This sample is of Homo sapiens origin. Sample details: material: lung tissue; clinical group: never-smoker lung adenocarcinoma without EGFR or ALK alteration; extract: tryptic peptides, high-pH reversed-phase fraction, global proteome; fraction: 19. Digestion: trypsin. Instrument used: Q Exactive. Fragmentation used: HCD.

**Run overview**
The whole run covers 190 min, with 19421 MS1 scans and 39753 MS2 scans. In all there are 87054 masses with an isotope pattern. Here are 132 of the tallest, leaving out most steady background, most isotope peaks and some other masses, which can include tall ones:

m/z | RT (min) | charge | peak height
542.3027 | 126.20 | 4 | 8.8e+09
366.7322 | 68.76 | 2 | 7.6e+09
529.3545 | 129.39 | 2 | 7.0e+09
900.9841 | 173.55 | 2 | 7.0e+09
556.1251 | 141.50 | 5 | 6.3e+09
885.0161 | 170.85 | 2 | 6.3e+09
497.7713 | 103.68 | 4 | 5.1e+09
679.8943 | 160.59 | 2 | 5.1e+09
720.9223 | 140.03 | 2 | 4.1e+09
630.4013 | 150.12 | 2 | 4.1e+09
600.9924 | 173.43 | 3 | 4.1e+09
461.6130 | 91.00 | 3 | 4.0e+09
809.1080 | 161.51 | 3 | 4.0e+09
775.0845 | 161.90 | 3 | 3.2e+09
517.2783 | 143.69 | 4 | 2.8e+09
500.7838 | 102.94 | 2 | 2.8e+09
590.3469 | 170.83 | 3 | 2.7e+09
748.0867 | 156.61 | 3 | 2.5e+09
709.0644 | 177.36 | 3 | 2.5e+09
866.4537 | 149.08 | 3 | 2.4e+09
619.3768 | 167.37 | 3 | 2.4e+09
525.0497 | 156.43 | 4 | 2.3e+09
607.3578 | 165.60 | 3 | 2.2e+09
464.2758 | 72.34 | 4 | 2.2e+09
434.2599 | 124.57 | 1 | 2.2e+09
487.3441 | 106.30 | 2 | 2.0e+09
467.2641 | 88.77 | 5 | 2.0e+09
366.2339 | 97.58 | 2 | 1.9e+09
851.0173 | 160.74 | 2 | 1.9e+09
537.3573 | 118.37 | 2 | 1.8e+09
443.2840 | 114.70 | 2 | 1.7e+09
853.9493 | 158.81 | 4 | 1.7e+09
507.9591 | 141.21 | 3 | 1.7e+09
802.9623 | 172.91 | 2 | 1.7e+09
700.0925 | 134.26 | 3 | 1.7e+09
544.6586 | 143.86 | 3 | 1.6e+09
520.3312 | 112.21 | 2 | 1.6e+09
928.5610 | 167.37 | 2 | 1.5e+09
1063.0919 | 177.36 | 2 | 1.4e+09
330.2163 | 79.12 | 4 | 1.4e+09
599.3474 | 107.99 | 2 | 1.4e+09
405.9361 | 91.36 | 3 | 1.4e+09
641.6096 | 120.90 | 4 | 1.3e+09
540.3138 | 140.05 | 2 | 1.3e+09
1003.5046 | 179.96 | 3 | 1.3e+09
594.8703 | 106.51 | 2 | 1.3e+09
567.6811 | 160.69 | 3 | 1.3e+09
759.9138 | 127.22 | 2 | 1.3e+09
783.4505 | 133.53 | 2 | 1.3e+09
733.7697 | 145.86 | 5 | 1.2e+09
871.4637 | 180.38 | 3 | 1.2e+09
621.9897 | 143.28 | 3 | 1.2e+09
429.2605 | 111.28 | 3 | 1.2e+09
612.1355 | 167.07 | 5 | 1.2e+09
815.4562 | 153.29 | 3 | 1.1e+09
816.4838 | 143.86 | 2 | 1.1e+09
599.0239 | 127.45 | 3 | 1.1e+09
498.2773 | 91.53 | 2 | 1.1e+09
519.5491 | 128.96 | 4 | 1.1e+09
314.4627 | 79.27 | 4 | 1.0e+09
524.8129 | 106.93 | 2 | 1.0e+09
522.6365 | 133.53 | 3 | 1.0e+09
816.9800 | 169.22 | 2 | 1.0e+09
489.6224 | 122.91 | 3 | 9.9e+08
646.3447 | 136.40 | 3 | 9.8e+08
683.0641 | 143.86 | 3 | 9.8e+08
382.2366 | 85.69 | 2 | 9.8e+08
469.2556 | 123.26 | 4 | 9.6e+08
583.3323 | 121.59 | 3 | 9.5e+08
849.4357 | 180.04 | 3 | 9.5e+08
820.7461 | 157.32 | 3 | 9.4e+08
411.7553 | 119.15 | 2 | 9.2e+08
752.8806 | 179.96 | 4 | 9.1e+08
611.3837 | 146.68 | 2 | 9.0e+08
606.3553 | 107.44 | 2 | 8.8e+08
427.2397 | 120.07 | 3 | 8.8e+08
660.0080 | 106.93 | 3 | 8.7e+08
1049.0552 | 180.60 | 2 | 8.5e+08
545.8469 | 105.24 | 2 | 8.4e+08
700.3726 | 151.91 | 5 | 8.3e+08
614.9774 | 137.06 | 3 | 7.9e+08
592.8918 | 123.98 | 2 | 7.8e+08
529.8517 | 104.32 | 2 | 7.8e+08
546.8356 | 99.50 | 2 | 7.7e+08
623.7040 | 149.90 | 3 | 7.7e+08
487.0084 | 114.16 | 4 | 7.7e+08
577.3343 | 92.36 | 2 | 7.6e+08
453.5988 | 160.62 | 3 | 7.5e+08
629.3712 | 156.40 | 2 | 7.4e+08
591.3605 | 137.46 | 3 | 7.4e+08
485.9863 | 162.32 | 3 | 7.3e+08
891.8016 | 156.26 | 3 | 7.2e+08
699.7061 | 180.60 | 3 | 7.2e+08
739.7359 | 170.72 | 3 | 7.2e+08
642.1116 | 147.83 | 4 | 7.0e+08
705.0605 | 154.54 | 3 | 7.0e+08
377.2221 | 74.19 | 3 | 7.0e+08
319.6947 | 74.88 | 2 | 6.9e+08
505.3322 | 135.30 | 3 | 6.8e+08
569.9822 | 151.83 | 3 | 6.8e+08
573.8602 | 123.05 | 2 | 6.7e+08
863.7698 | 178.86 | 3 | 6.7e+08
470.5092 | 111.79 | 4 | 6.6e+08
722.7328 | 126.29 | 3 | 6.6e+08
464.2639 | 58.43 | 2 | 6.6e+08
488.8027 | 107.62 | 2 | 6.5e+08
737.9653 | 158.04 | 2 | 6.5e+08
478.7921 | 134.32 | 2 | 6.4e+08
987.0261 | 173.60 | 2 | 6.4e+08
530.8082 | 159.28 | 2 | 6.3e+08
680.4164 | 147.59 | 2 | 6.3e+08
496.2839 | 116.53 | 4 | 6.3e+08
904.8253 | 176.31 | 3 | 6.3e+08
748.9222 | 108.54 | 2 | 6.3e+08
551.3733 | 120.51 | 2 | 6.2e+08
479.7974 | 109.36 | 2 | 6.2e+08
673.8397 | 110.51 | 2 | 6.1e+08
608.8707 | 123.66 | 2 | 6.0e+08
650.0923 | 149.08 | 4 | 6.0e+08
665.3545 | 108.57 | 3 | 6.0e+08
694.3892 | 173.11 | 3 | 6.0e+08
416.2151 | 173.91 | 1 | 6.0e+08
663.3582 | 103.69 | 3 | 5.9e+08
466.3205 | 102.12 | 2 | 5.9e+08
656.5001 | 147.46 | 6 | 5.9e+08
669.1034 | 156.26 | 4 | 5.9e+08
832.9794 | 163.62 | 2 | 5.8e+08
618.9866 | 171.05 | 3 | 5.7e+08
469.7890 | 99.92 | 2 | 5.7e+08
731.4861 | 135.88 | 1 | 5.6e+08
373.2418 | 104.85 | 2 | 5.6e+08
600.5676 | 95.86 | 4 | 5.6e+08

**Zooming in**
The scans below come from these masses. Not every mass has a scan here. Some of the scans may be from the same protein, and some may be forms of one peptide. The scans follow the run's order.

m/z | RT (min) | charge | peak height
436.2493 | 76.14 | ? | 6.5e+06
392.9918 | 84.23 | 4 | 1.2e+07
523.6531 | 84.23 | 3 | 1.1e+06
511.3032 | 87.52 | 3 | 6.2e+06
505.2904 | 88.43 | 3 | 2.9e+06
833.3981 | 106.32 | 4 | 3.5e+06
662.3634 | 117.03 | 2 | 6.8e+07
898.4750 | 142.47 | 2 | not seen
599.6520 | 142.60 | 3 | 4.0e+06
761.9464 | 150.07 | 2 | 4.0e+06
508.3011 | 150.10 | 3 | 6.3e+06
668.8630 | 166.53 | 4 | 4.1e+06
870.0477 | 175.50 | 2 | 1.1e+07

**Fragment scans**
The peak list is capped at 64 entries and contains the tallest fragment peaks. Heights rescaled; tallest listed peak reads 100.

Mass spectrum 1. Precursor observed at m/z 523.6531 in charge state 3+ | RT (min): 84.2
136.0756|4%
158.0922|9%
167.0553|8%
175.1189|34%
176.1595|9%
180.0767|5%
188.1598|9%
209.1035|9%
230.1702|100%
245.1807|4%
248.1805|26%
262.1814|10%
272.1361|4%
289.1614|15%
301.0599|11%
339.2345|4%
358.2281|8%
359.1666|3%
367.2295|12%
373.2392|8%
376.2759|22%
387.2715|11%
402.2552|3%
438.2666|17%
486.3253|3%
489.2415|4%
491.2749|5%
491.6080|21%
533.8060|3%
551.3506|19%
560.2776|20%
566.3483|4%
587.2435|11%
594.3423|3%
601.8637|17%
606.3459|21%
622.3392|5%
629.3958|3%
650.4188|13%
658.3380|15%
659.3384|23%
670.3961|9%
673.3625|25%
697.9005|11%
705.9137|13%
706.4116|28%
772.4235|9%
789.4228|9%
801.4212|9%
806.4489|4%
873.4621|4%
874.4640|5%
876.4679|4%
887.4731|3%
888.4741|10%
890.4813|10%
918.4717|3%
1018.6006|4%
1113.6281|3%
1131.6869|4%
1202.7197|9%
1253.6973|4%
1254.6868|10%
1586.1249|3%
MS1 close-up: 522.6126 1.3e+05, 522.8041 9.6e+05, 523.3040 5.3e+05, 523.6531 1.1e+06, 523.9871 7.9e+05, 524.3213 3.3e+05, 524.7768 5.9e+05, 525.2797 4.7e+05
Match: (tmt)-HAIVIC(cam)NRK(tmt) (0.99)
Source protein: Coatomer subunit alpha (COPA, P53621)
Identified fragments: 230.1702 whole tag; 339.2345 a(1); 367.2295 b(1); 376.2759 y(1); 438.2666 b(2); 551.3506 b(3); 566.3483 y(7) 2+; 601.8637 y(8) 2+; 629.3958 y(3)-NH3; 650.4188 b(4); 789.4228 y(4)-NH3; 806.4489 y(4); 1018.6006 y(6); 1131.6869 y(7); 1202.7197 y(8)

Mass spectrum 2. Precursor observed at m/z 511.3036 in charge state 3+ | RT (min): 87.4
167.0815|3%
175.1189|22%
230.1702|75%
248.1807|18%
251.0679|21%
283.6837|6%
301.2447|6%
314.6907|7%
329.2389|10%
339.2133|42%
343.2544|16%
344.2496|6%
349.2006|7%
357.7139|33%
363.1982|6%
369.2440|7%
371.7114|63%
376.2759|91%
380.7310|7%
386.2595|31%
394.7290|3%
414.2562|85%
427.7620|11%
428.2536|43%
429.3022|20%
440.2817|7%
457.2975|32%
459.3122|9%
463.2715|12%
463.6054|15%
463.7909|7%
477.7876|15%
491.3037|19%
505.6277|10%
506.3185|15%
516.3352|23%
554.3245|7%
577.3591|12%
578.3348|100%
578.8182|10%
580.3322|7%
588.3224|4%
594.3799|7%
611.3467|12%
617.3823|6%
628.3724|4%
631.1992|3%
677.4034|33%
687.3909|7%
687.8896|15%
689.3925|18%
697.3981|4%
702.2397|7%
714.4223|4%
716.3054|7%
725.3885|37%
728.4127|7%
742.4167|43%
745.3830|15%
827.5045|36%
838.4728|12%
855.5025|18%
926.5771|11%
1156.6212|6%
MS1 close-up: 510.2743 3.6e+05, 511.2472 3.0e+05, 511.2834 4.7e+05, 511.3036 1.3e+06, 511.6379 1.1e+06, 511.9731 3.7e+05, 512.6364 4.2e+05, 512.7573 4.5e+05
Match: (tmt)-RANGNLVSDK(tmt) (0.99)
Source protein: Protein mono-ADP-ribosyltransferase PARP14 (PARP14, Q460N5)
Identified fragments: 230.1702 whole tag; 314.6907 b(4) 2+; 363.1982 b(5)-NH3 2+; 371.7114 b(5) 2+; 376.2759 y(1); 428.2536 b(6) 2+; 440.2817 b(2)-NH3; 477.7876 b(7) 2+; 491.3037 y(2); 505.6277 precursor-NH3 3+; 554.3245 b(3)-NH3; 578.3348 y(3); 578.8182 b(9) 2+; 611.3467 b(4)-NH3; 628.3724 b(4); 677.4034 y(4); 714.4223 a(5); 725.3885 b(5)-NH3; 742.4167 b(5); 827.5045 a(6); 838.4728 b(6)-NH3; 855.5025 b(6); 1156.6212 b(9)

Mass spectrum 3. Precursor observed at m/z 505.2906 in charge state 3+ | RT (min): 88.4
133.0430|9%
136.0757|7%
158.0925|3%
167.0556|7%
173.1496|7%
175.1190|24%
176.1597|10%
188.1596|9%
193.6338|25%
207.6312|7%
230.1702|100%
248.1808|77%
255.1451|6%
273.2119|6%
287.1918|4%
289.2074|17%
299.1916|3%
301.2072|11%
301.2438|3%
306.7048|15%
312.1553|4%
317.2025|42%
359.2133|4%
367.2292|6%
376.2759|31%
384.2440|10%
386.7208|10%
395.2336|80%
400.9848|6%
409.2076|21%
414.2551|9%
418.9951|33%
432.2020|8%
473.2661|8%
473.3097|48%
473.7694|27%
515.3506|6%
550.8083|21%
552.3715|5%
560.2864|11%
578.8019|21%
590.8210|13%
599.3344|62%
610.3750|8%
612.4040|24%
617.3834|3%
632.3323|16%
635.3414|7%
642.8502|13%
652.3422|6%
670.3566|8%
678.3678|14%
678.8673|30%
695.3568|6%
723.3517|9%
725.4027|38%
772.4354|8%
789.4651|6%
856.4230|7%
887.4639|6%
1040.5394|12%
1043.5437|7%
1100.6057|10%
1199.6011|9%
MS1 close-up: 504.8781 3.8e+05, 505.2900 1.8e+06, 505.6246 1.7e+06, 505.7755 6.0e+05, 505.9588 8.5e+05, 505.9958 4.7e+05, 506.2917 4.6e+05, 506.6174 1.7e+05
Match: (tmt)-SPPVDC(cam)PRK(tmt) (0.99)
Source protein: F-actin-uncapping protein LRRC16A (CARMIL1, Q5VZK9)
Identified fragments: 133.0430 imm(C(cam)); 230.1702 whole tag; 289.2074 a(1); 306.7048 y(3)-NH3 2+; 312.1553 internal PVD; 317.2025 b(1); 376.2759 y(1); 386.7208 y(4)-NH3 2+; 395.2336 y(4) 2+; 409.2076 internal PPVD; 414.2551 b(2); 515.3506 y(2)-NH3; 550.8083 y(7) 2+; 590.8210 y(8)-NH3 2+; 599.3344 y(8) 2+; 610.3750 b(4); 612.4040 y(3)-NH3; 725.4027 b(5); 772.4354 y(4)-NH3; 789.4651 y(4); 887.4639 y(5)-NH3; 1100.6057 y(7)

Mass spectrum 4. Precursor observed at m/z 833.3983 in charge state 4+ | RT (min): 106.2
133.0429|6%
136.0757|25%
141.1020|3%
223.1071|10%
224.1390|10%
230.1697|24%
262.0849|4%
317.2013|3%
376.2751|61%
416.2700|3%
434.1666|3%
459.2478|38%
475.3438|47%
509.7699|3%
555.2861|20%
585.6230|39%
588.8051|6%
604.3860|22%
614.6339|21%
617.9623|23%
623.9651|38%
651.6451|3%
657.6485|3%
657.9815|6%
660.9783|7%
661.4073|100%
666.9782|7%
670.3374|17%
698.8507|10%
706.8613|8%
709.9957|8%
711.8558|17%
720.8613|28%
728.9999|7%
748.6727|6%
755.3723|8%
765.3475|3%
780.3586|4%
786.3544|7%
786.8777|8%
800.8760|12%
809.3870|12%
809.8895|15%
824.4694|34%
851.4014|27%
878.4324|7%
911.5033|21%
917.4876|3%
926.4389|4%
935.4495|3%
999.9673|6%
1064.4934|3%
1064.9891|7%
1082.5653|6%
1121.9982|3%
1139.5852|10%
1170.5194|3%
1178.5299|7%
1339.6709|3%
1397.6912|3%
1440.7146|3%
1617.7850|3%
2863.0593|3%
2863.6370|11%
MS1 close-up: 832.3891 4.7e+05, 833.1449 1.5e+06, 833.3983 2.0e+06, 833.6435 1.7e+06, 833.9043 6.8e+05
Match: (tmt)-SVTREDTGTYTC(cam)M(ox)VSEEGGNSYGEVK(tmt) (0.90)
Source protein: Junctional adhesion molecule A (F11R, Q9Y624)
Identified fragments: 133.0429 imm(C(cam)); 136.0757 imm(Y); 230.1697 whole tag; 262.0849 internal TC(cam); 317.2013 b(1); 376.2751 y(1); 416.2700 b(2); 459.2478 b(6) 2+; 475.3438 y(2); 509.7699 b(7) 2+; 588.8051 b(9) 2+; 604.3860 y(3); 661.4073 y(4); 670.3374 b(10) 2+; 711.8558 b(11)-H2O 2+; 720.8613 b(11) 2+; 800.8760 b(12) 2+; 824.4694 y(5); 911.5033 y(6); 917.4876 b(6); 1082.5653 y(8); 1139.5852 y(9); 1339.6709 b(10); 1440.7146 b(11)

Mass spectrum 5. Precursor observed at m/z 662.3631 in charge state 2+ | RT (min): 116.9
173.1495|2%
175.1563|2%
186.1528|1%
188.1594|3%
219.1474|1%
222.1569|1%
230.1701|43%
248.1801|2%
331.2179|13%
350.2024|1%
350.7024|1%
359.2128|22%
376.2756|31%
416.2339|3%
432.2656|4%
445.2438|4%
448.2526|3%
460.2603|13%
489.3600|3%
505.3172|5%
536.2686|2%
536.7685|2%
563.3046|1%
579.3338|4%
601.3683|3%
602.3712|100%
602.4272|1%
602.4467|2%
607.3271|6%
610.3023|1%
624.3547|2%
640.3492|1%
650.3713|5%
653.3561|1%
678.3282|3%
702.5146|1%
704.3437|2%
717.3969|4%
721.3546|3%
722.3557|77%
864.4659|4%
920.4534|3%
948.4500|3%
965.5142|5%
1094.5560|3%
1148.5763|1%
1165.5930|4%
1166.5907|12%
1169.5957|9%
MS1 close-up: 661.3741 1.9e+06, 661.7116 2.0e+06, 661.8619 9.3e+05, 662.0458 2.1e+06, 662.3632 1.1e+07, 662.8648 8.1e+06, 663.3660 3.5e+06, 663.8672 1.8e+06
Match: (tmt)-ETFDPEK(tmt) (0.99)
Source protein: Coatomer subunit alpha (COPA, P53621)
Identified fragments: 230.1701 whole tag; 331.2179 a(1); 359.2128 b(1); 376.2756 y(1); 432.2656 a(2); 460.2603 b(2); 505.3172 y(2); 579.3338 a(3); 602.3712 y(3); 607.3271 b(3); 653.3561 precursor-H2O 2+; 704.3437 b(4)-H2O; 717.3969 y(4); 722.3557 b(4); 864.4659 y(5); 920.4534 a(6); 948.4500 b(6); 965.5142 y(6)

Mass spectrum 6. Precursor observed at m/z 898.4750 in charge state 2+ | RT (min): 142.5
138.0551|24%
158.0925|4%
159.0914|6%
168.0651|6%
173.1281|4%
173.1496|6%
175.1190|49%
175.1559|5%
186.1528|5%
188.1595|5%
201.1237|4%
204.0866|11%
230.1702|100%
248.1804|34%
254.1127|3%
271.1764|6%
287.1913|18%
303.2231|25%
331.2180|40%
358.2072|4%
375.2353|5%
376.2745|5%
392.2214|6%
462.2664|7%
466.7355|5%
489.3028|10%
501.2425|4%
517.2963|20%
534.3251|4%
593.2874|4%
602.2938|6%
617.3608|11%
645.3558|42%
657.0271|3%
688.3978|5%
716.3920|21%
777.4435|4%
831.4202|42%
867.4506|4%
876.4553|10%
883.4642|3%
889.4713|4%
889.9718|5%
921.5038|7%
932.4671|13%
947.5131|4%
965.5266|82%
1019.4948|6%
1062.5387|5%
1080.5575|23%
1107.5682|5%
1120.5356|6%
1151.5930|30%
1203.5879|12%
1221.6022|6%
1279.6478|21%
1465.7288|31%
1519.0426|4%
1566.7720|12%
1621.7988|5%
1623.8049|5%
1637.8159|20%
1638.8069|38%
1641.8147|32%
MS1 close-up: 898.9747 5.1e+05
Match: (tmt)-TWQADTSTTLSSIR (0.99)
Source protein: Protein mono-ADP-ribosyltransferase PARP14 (PARP14, Q460N5)
Identified fragments: 158.0925 y(1)-NH3; 159.0914 imm(W); 173.1281 internal LS-CO; 175.1190 y(1); 201.1237 internal LS; 230.1702 whole tag; 271.1764 y(2)-NH3; 303.2231 a(1); 331.2180 b(1); 358.2072 y(3)-NH3; 375.2353 y(3); 462.2664 y(4); 489.3028 a(2); 517.2963 b(2); 617.3608 a(3); 645.3558 b(3); 688.3978 a(4); 716.3920 b(4); 777.4435 y(7); 831.4202 b(5); 889.4713 precursor-H2O 2+; 889.9718 precursor-H2O 2+ isotope; 932.4671 b(6); 947.5131 y(9)-H2O; 965.5266 y(9); 1019.4948 b(7); 1062.5387 y(10)-H2O; 1080.5575 y(10); 1151.5930 y(11); 1203.5879 b(9)-H2O; 1221.6022 b(9); 1279.6478 y(12); 1465.7288 y(13)

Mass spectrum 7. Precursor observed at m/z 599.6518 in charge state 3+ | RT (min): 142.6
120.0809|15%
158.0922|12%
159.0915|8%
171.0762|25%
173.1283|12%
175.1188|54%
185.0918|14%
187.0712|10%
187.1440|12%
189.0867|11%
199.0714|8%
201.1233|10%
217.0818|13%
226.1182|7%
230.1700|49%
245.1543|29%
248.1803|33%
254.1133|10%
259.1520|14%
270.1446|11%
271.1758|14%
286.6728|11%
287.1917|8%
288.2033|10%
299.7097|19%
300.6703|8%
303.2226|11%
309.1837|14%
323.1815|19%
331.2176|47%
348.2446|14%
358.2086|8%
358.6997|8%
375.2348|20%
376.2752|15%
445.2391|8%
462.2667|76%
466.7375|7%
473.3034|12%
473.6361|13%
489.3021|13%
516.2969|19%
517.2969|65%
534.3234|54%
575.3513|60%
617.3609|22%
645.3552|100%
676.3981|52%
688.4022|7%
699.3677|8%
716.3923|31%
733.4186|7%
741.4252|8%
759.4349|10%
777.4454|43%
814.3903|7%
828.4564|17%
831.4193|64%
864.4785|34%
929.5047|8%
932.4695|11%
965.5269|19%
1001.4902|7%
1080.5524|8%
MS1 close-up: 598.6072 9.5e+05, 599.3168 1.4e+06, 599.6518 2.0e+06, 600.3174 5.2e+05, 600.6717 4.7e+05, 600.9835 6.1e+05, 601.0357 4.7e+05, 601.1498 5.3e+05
Match: (tmt)-TWQADTSTTLSSIR at M+1 (0.99)
Source protein: Protein mono-ADP-ribosyltransferase PARP14 (PARP14, Q460N5)
Identified fragments: 158.0922 y(1)-NH3; 159.0915 imm(W); 171.0762 internal TS-H2O; 173.1283 internal LS-CO; 175.1188 y(1); 187.0712 internal AD; 189.0867 internal TS; 199.0714 internal DT-H2O; 201.1233 internal LS; 217.0818 internal DT; 230.1700 whole tag; 271.1758 y(2)-NH3; 288.2033 y(2); 303.2226 a(1); 331.2176 b(1); 358.2086 y(3)-NH3; 375.2348 y(3); 445.2391 y(4)-NH3; 462.2667 y(4); 489.3021 a(2); 517.2969 b(2); 575.3513 y(5); 617.3609 a(3); 645.3552 b(3); 676.3981 y(6); 688.4022 a(4); 699.3677 b(4)-NH3; 716.3923 b(4); 759.4349 y(7)-H2O; 777.4454 y(7); 814.3903 b(5)-NH3; 831.4193 b(5); 864.4785 y(8); 932.4695 b(6); 965.5269 y(9); 1001.4902 b(7)-H2O; 1080.5524 y(10)

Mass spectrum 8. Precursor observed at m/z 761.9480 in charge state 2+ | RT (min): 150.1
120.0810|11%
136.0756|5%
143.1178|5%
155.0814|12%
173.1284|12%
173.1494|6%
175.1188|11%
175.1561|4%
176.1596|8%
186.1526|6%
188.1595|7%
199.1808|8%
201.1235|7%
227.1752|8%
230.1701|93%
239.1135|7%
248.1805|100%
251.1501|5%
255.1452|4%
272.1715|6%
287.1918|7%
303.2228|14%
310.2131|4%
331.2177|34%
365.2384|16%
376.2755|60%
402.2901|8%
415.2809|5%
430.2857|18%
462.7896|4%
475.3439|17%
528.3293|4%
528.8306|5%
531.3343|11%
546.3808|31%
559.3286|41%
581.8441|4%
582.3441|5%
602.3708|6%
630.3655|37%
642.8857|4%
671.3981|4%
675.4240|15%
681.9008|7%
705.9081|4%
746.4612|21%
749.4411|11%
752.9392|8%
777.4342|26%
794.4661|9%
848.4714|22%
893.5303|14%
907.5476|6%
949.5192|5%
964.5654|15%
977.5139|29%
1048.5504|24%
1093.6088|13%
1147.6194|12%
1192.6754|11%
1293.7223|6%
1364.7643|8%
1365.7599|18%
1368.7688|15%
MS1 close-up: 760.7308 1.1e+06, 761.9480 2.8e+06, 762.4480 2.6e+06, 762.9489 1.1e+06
Match: (tmt)-TVEAFAEAVK(tmt) (0.99)
Source protein: Protein mono-ADP-ribosyltransferase PARP14 (PARP14, Q460N5)
Identified fragments: 120.0810 imm(F); 230.1701 whole tag; 303.2228 a(1); 331.2177 b(1); 376.2755 y(1); 402.2901 a(2); 430.2857 b(2); 475.3439 y(2); 531.3343 a(3); 546.3808 y(3); 559.3286 b(3); 602.3708 a(4); 630.3655 b(4); 675.4240 y(4); 746.4612 y(5); 749.4411 a(5); 752.9392 precursor-H2O 2+; 777.4342 b(5); 848.4714 b(6); 893.5303 y(6); 949.5192 a(7); 964.5654 y(7); 977.5139 b(7); 1048.5504 b(8); 1093.6088 y(8); 1147.6194 b(9); 1192.6754 y(9)

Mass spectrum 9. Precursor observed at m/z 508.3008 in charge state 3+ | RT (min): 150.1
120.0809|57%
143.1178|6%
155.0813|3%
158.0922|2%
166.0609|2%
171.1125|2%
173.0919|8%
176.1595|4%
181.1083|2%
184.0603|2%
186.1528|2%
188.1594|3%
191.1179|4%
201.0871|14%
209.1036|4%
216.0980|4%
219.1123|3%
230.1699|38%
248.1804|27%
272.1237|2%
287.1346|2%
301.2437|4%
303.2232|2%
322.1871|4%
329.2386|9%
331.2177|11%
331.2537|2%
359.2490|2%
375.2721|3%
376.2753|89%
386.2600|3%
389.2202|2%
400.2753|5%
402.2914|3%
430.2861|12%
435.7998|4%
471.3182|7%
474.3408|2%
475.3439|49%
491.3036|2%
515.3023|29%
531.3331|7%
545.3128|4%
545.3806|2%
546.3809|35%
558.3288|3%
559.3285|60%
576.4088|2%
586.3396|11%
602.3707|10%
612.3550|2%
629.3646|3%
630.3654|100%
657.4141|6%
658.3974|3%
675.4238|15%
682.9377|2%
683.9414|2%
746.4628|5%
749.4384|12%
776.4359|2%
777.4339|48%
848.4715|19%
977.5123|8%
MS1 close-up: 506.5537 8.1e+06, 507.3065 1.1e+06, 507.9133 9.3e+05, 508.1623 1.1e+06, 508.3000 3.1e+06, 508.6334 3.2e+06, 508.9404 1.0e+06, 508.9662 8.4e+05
The same neutral mass as scan 8, in a different charge state and at about the same time. The peaks in common include that scan's b(5), b(6), b(7), y(1), y(2), y(3), y(4) and y(5).
Match: (tmt)-TVEAFAEAVK(tmt) (0.99)
Source protein: Protein mono-ADP-ribosyltransferase PARP14 (PARP14, Q460N5)
Identified fragments: 120.0809 imm(F); 143.1178 internal AV-CO; 171.1125 internal AV; 173.0919 internal EA-CO; 191.1179 internal AF-CO; 201.0871 internal EA; 219.1123 internal AF; 230.1699 whole tag; 272.1237 internal AEA; 303.2232 a(1); 331.2177 b(1); 359.2490 y(1)-NH3; 376.2753 y(1); 402.2914 a(2); 430.2861 b(2); 475.3439 y(2); 531.3331 a(3); 546.3809 y(3); 559.3285 b(3); 602.3707 a(4); 612.3550 b(4)-H2O; 630.3654 b(4); 657.4141 y(4)-H2O; 658.3974 y(4)-NH3; 675.4238 y(4); 746.4628 y(5); 749.4384 a(5); 777.4339 b(5); 848.4715 b(6); 977.5123 b(7)

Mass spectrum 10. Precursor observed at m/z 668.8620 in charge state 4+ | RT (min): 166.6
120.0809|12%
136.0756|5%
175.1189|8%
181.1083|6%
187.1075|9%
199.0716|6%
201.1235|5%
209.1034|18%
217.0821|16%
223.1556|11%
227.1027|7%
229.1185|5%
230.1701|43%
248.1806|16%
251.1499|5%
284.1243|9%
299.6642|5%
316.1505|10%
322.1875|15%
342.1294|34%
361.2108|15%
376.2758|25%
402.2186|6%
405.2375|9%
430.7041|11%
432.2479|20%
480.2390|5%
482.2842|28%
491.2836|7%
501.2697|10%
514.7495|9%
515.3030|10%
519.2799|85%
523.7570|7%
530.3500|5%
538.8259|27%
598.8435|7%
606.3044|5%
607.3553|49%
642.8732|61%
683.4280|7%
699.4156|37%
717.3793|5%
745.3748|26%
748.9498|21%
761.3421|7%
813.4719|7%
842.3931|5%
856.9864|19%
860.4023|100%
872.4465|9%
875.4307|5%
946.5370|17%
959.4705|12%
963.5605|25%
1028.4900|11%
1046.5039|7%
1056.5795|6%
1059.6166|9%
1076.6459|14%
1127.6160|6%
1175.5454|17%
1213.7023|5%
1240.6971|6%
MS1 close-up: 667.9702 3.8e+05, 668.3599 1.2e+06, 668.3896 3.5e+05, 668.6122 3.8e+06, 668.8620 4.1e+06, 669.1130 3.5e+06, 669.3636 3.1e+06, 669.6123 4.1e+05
Match: (tmt)-MASPEDVSEVLAHIGTC(cam)LRK(tmt) at M+1 (0.99)
Source protein: F-actin-uncapping protein LRRC16A (CARMIL1, Q5VZK9)
Identified fragments: 181.1083 internal AH-CO; 187.1075 internal VS; 199.0716 internal SE-H2O; 201.1235 internal EV-CO; 209.1034 internal AH; 217.0821 internal SE; 223.1556 internal HI-CO; 227.1027 internal PE; 229.1185 internal EV; 230.1701 whole tag; 251.1499 internal HI; 316.1505 internal VSE; 322.1875 internal LAH; 342.1294 internal PED; 361.2108 b(1); 376.2758 y(1); 405.2375 y(8) 3+; 432.2479 b(2); 482.2842 y(6) 2+; 491.2836 a(3); 501.2697 b(3)-H2O; 519.2799 b(3); 538.8259 y(7) 2+; 598.8435 y(8)-NH3 2+; 607.3553 y(8) 2+; 642.8732 y(9) 2+; 699.4156 y(10) 2+; 717.3793 a(5); 745.3748 b(5); 748.9498 y(11) 2+; 813.4719 y(12) 2+; 842.3931 b(6)-H2O; 856.9864 y(13) 2+; 860.4023 b(6); 946.5370 y(6)-NH3; 959.4705 b(7); 963.5605 y(6); 1028.4900 b(8)-H2O; 1046.5039 b(8); 1059.6166 y(7)-NH3; 1076.6459 y(7); 1175.5454 b(9); 1213.7023 y(8)

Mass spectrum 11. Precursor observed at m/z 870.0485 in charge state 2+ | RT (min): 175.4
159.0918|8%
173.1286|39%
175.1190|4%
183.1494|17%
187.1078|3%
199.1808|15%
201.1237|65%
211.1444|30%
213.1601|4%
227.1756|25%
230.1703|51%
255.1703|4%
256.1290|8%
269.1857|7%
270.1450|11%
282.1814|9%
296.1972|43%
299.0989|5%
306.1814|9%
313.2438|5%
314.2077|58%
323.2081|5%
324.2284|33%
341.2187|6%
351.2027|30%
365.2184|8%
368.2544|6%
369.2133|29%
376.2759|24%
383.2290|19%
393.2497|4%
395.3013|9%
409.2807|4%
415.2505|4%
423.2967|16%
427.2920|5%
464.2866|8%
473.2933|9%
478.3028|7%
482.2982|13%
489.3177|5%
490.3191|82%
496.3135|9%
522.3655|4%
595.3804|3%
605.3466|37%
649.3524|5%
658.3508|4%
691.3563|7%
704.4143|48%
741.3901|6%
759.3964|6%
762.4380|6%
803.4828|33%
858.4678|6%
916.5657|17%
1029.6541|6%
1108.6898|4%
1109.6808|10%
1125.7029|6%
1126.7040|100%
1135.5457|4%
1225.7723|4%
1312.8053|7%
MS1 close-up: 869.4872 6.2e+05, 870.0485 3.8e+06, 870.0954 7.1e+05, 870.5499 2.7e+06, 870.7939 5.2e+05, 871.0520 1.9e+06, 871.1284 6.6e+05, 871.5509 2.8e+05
Match: SILLSVPLLVVDNK(tmt) (0.99)
Source protein: Coatomer subunit alpha (COPA, P53621)
Identified fragments: 173.1286 a(2); 183.1494 internal PL-CO; 187.1078 internal SV; 199.1808 internal IL-CO; 201.1237 b(2); 211.1444 internal PL; 213.1601 internal LV; 227.1756 internal IL; 230.1703 whole tag; 296.1972 b(3)-H2O; 314.2077 b(3); 324.2284 internal PLL; 376.2759 y(1); 409.2807 b(4)-H2O; 423.2967 internal VPLL; 427.2920 b(4); 473.2933 y(2)-NH3; 490.3191 y(2); 496.3135 b(5)-H2O; 522.3655 internal PLLVV; 595.3804 b(6)-H2O; 605.3466 y(3); 704.4143 y(4); 803.4828 y(5); 916.5657 y(6); 1029.6541 y(7); 1108.6898 y(8)-H2O; 1109.6808 y(8)-NH3; 1126.7040 y(8); 1225.7723 y(9); 1312.8053 y(10)

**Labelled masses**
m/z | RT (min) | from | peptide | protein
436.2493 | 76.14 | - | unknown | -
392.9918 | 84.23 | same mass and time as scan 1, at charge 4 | (tmt)-HAIVIC(cam)NRK(tmt) | COPA
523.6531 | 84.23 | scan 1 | (tmt)-HAIVIC(cam)NRK(tmt) | COPA
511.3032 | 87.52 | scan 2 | (tmt)-RANGNLVSDK(tmt) | PARP14
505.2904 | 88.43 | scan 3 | (tmt)-SPPVDC(cam)PRK(tmt) | CARMIL1
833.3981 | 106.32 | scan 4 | (tmt)-SVTREDTGTYTC(cam)M(ox)VSEEGGNSYGEVK(tmt) | F11R
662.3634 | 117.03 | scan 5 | (tmt)-ETFDPEK(tmt) | COPA
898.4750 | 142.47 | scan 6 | (tmt)-TWQADTSTTLSSIR | PARP14
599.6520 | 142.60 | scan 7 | (tmt)-TWQADTSTTLSSIR at M+1 | PARP14
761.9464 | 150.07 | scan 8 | (tmt)-TVEAFAEAVK(tmt) | PARP14
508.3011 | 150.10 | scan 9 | (tmt)-TVEAFAEAVK(tmt) | PARP14
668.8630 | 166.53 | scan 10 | (tmt)-MASPEDVSEVLAHIGTC(cam)LRK(tmt) at M+1 | CARMIL1
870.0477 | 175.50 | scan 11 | SILLSVPLLVVDNK(tmt) | COPA

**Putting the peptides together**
- Scans 1, 5 and 11: 3 peptides of Coatomer subunit alpha (COPA, P53621). These scans cover residues 509-517, 776-782 and 1031-1044 of its 1224 residues.
- Scans 2, 6, 7, 8 and 9: 3 peptides of Protein mono-ADP-ribosyltransferase PARP14 (PARP14, Q460N5). These scans cover residues 382-395, 966-975 and 1189-1198 of its 1801 residues.
- Scans 3 and 10: 2 peptides of F-actin-uncapping protein LRRC16A (CARMIL1, Q5VZK9). These scans cover residues 97-116 and 1101-1109 of its 1371 residues.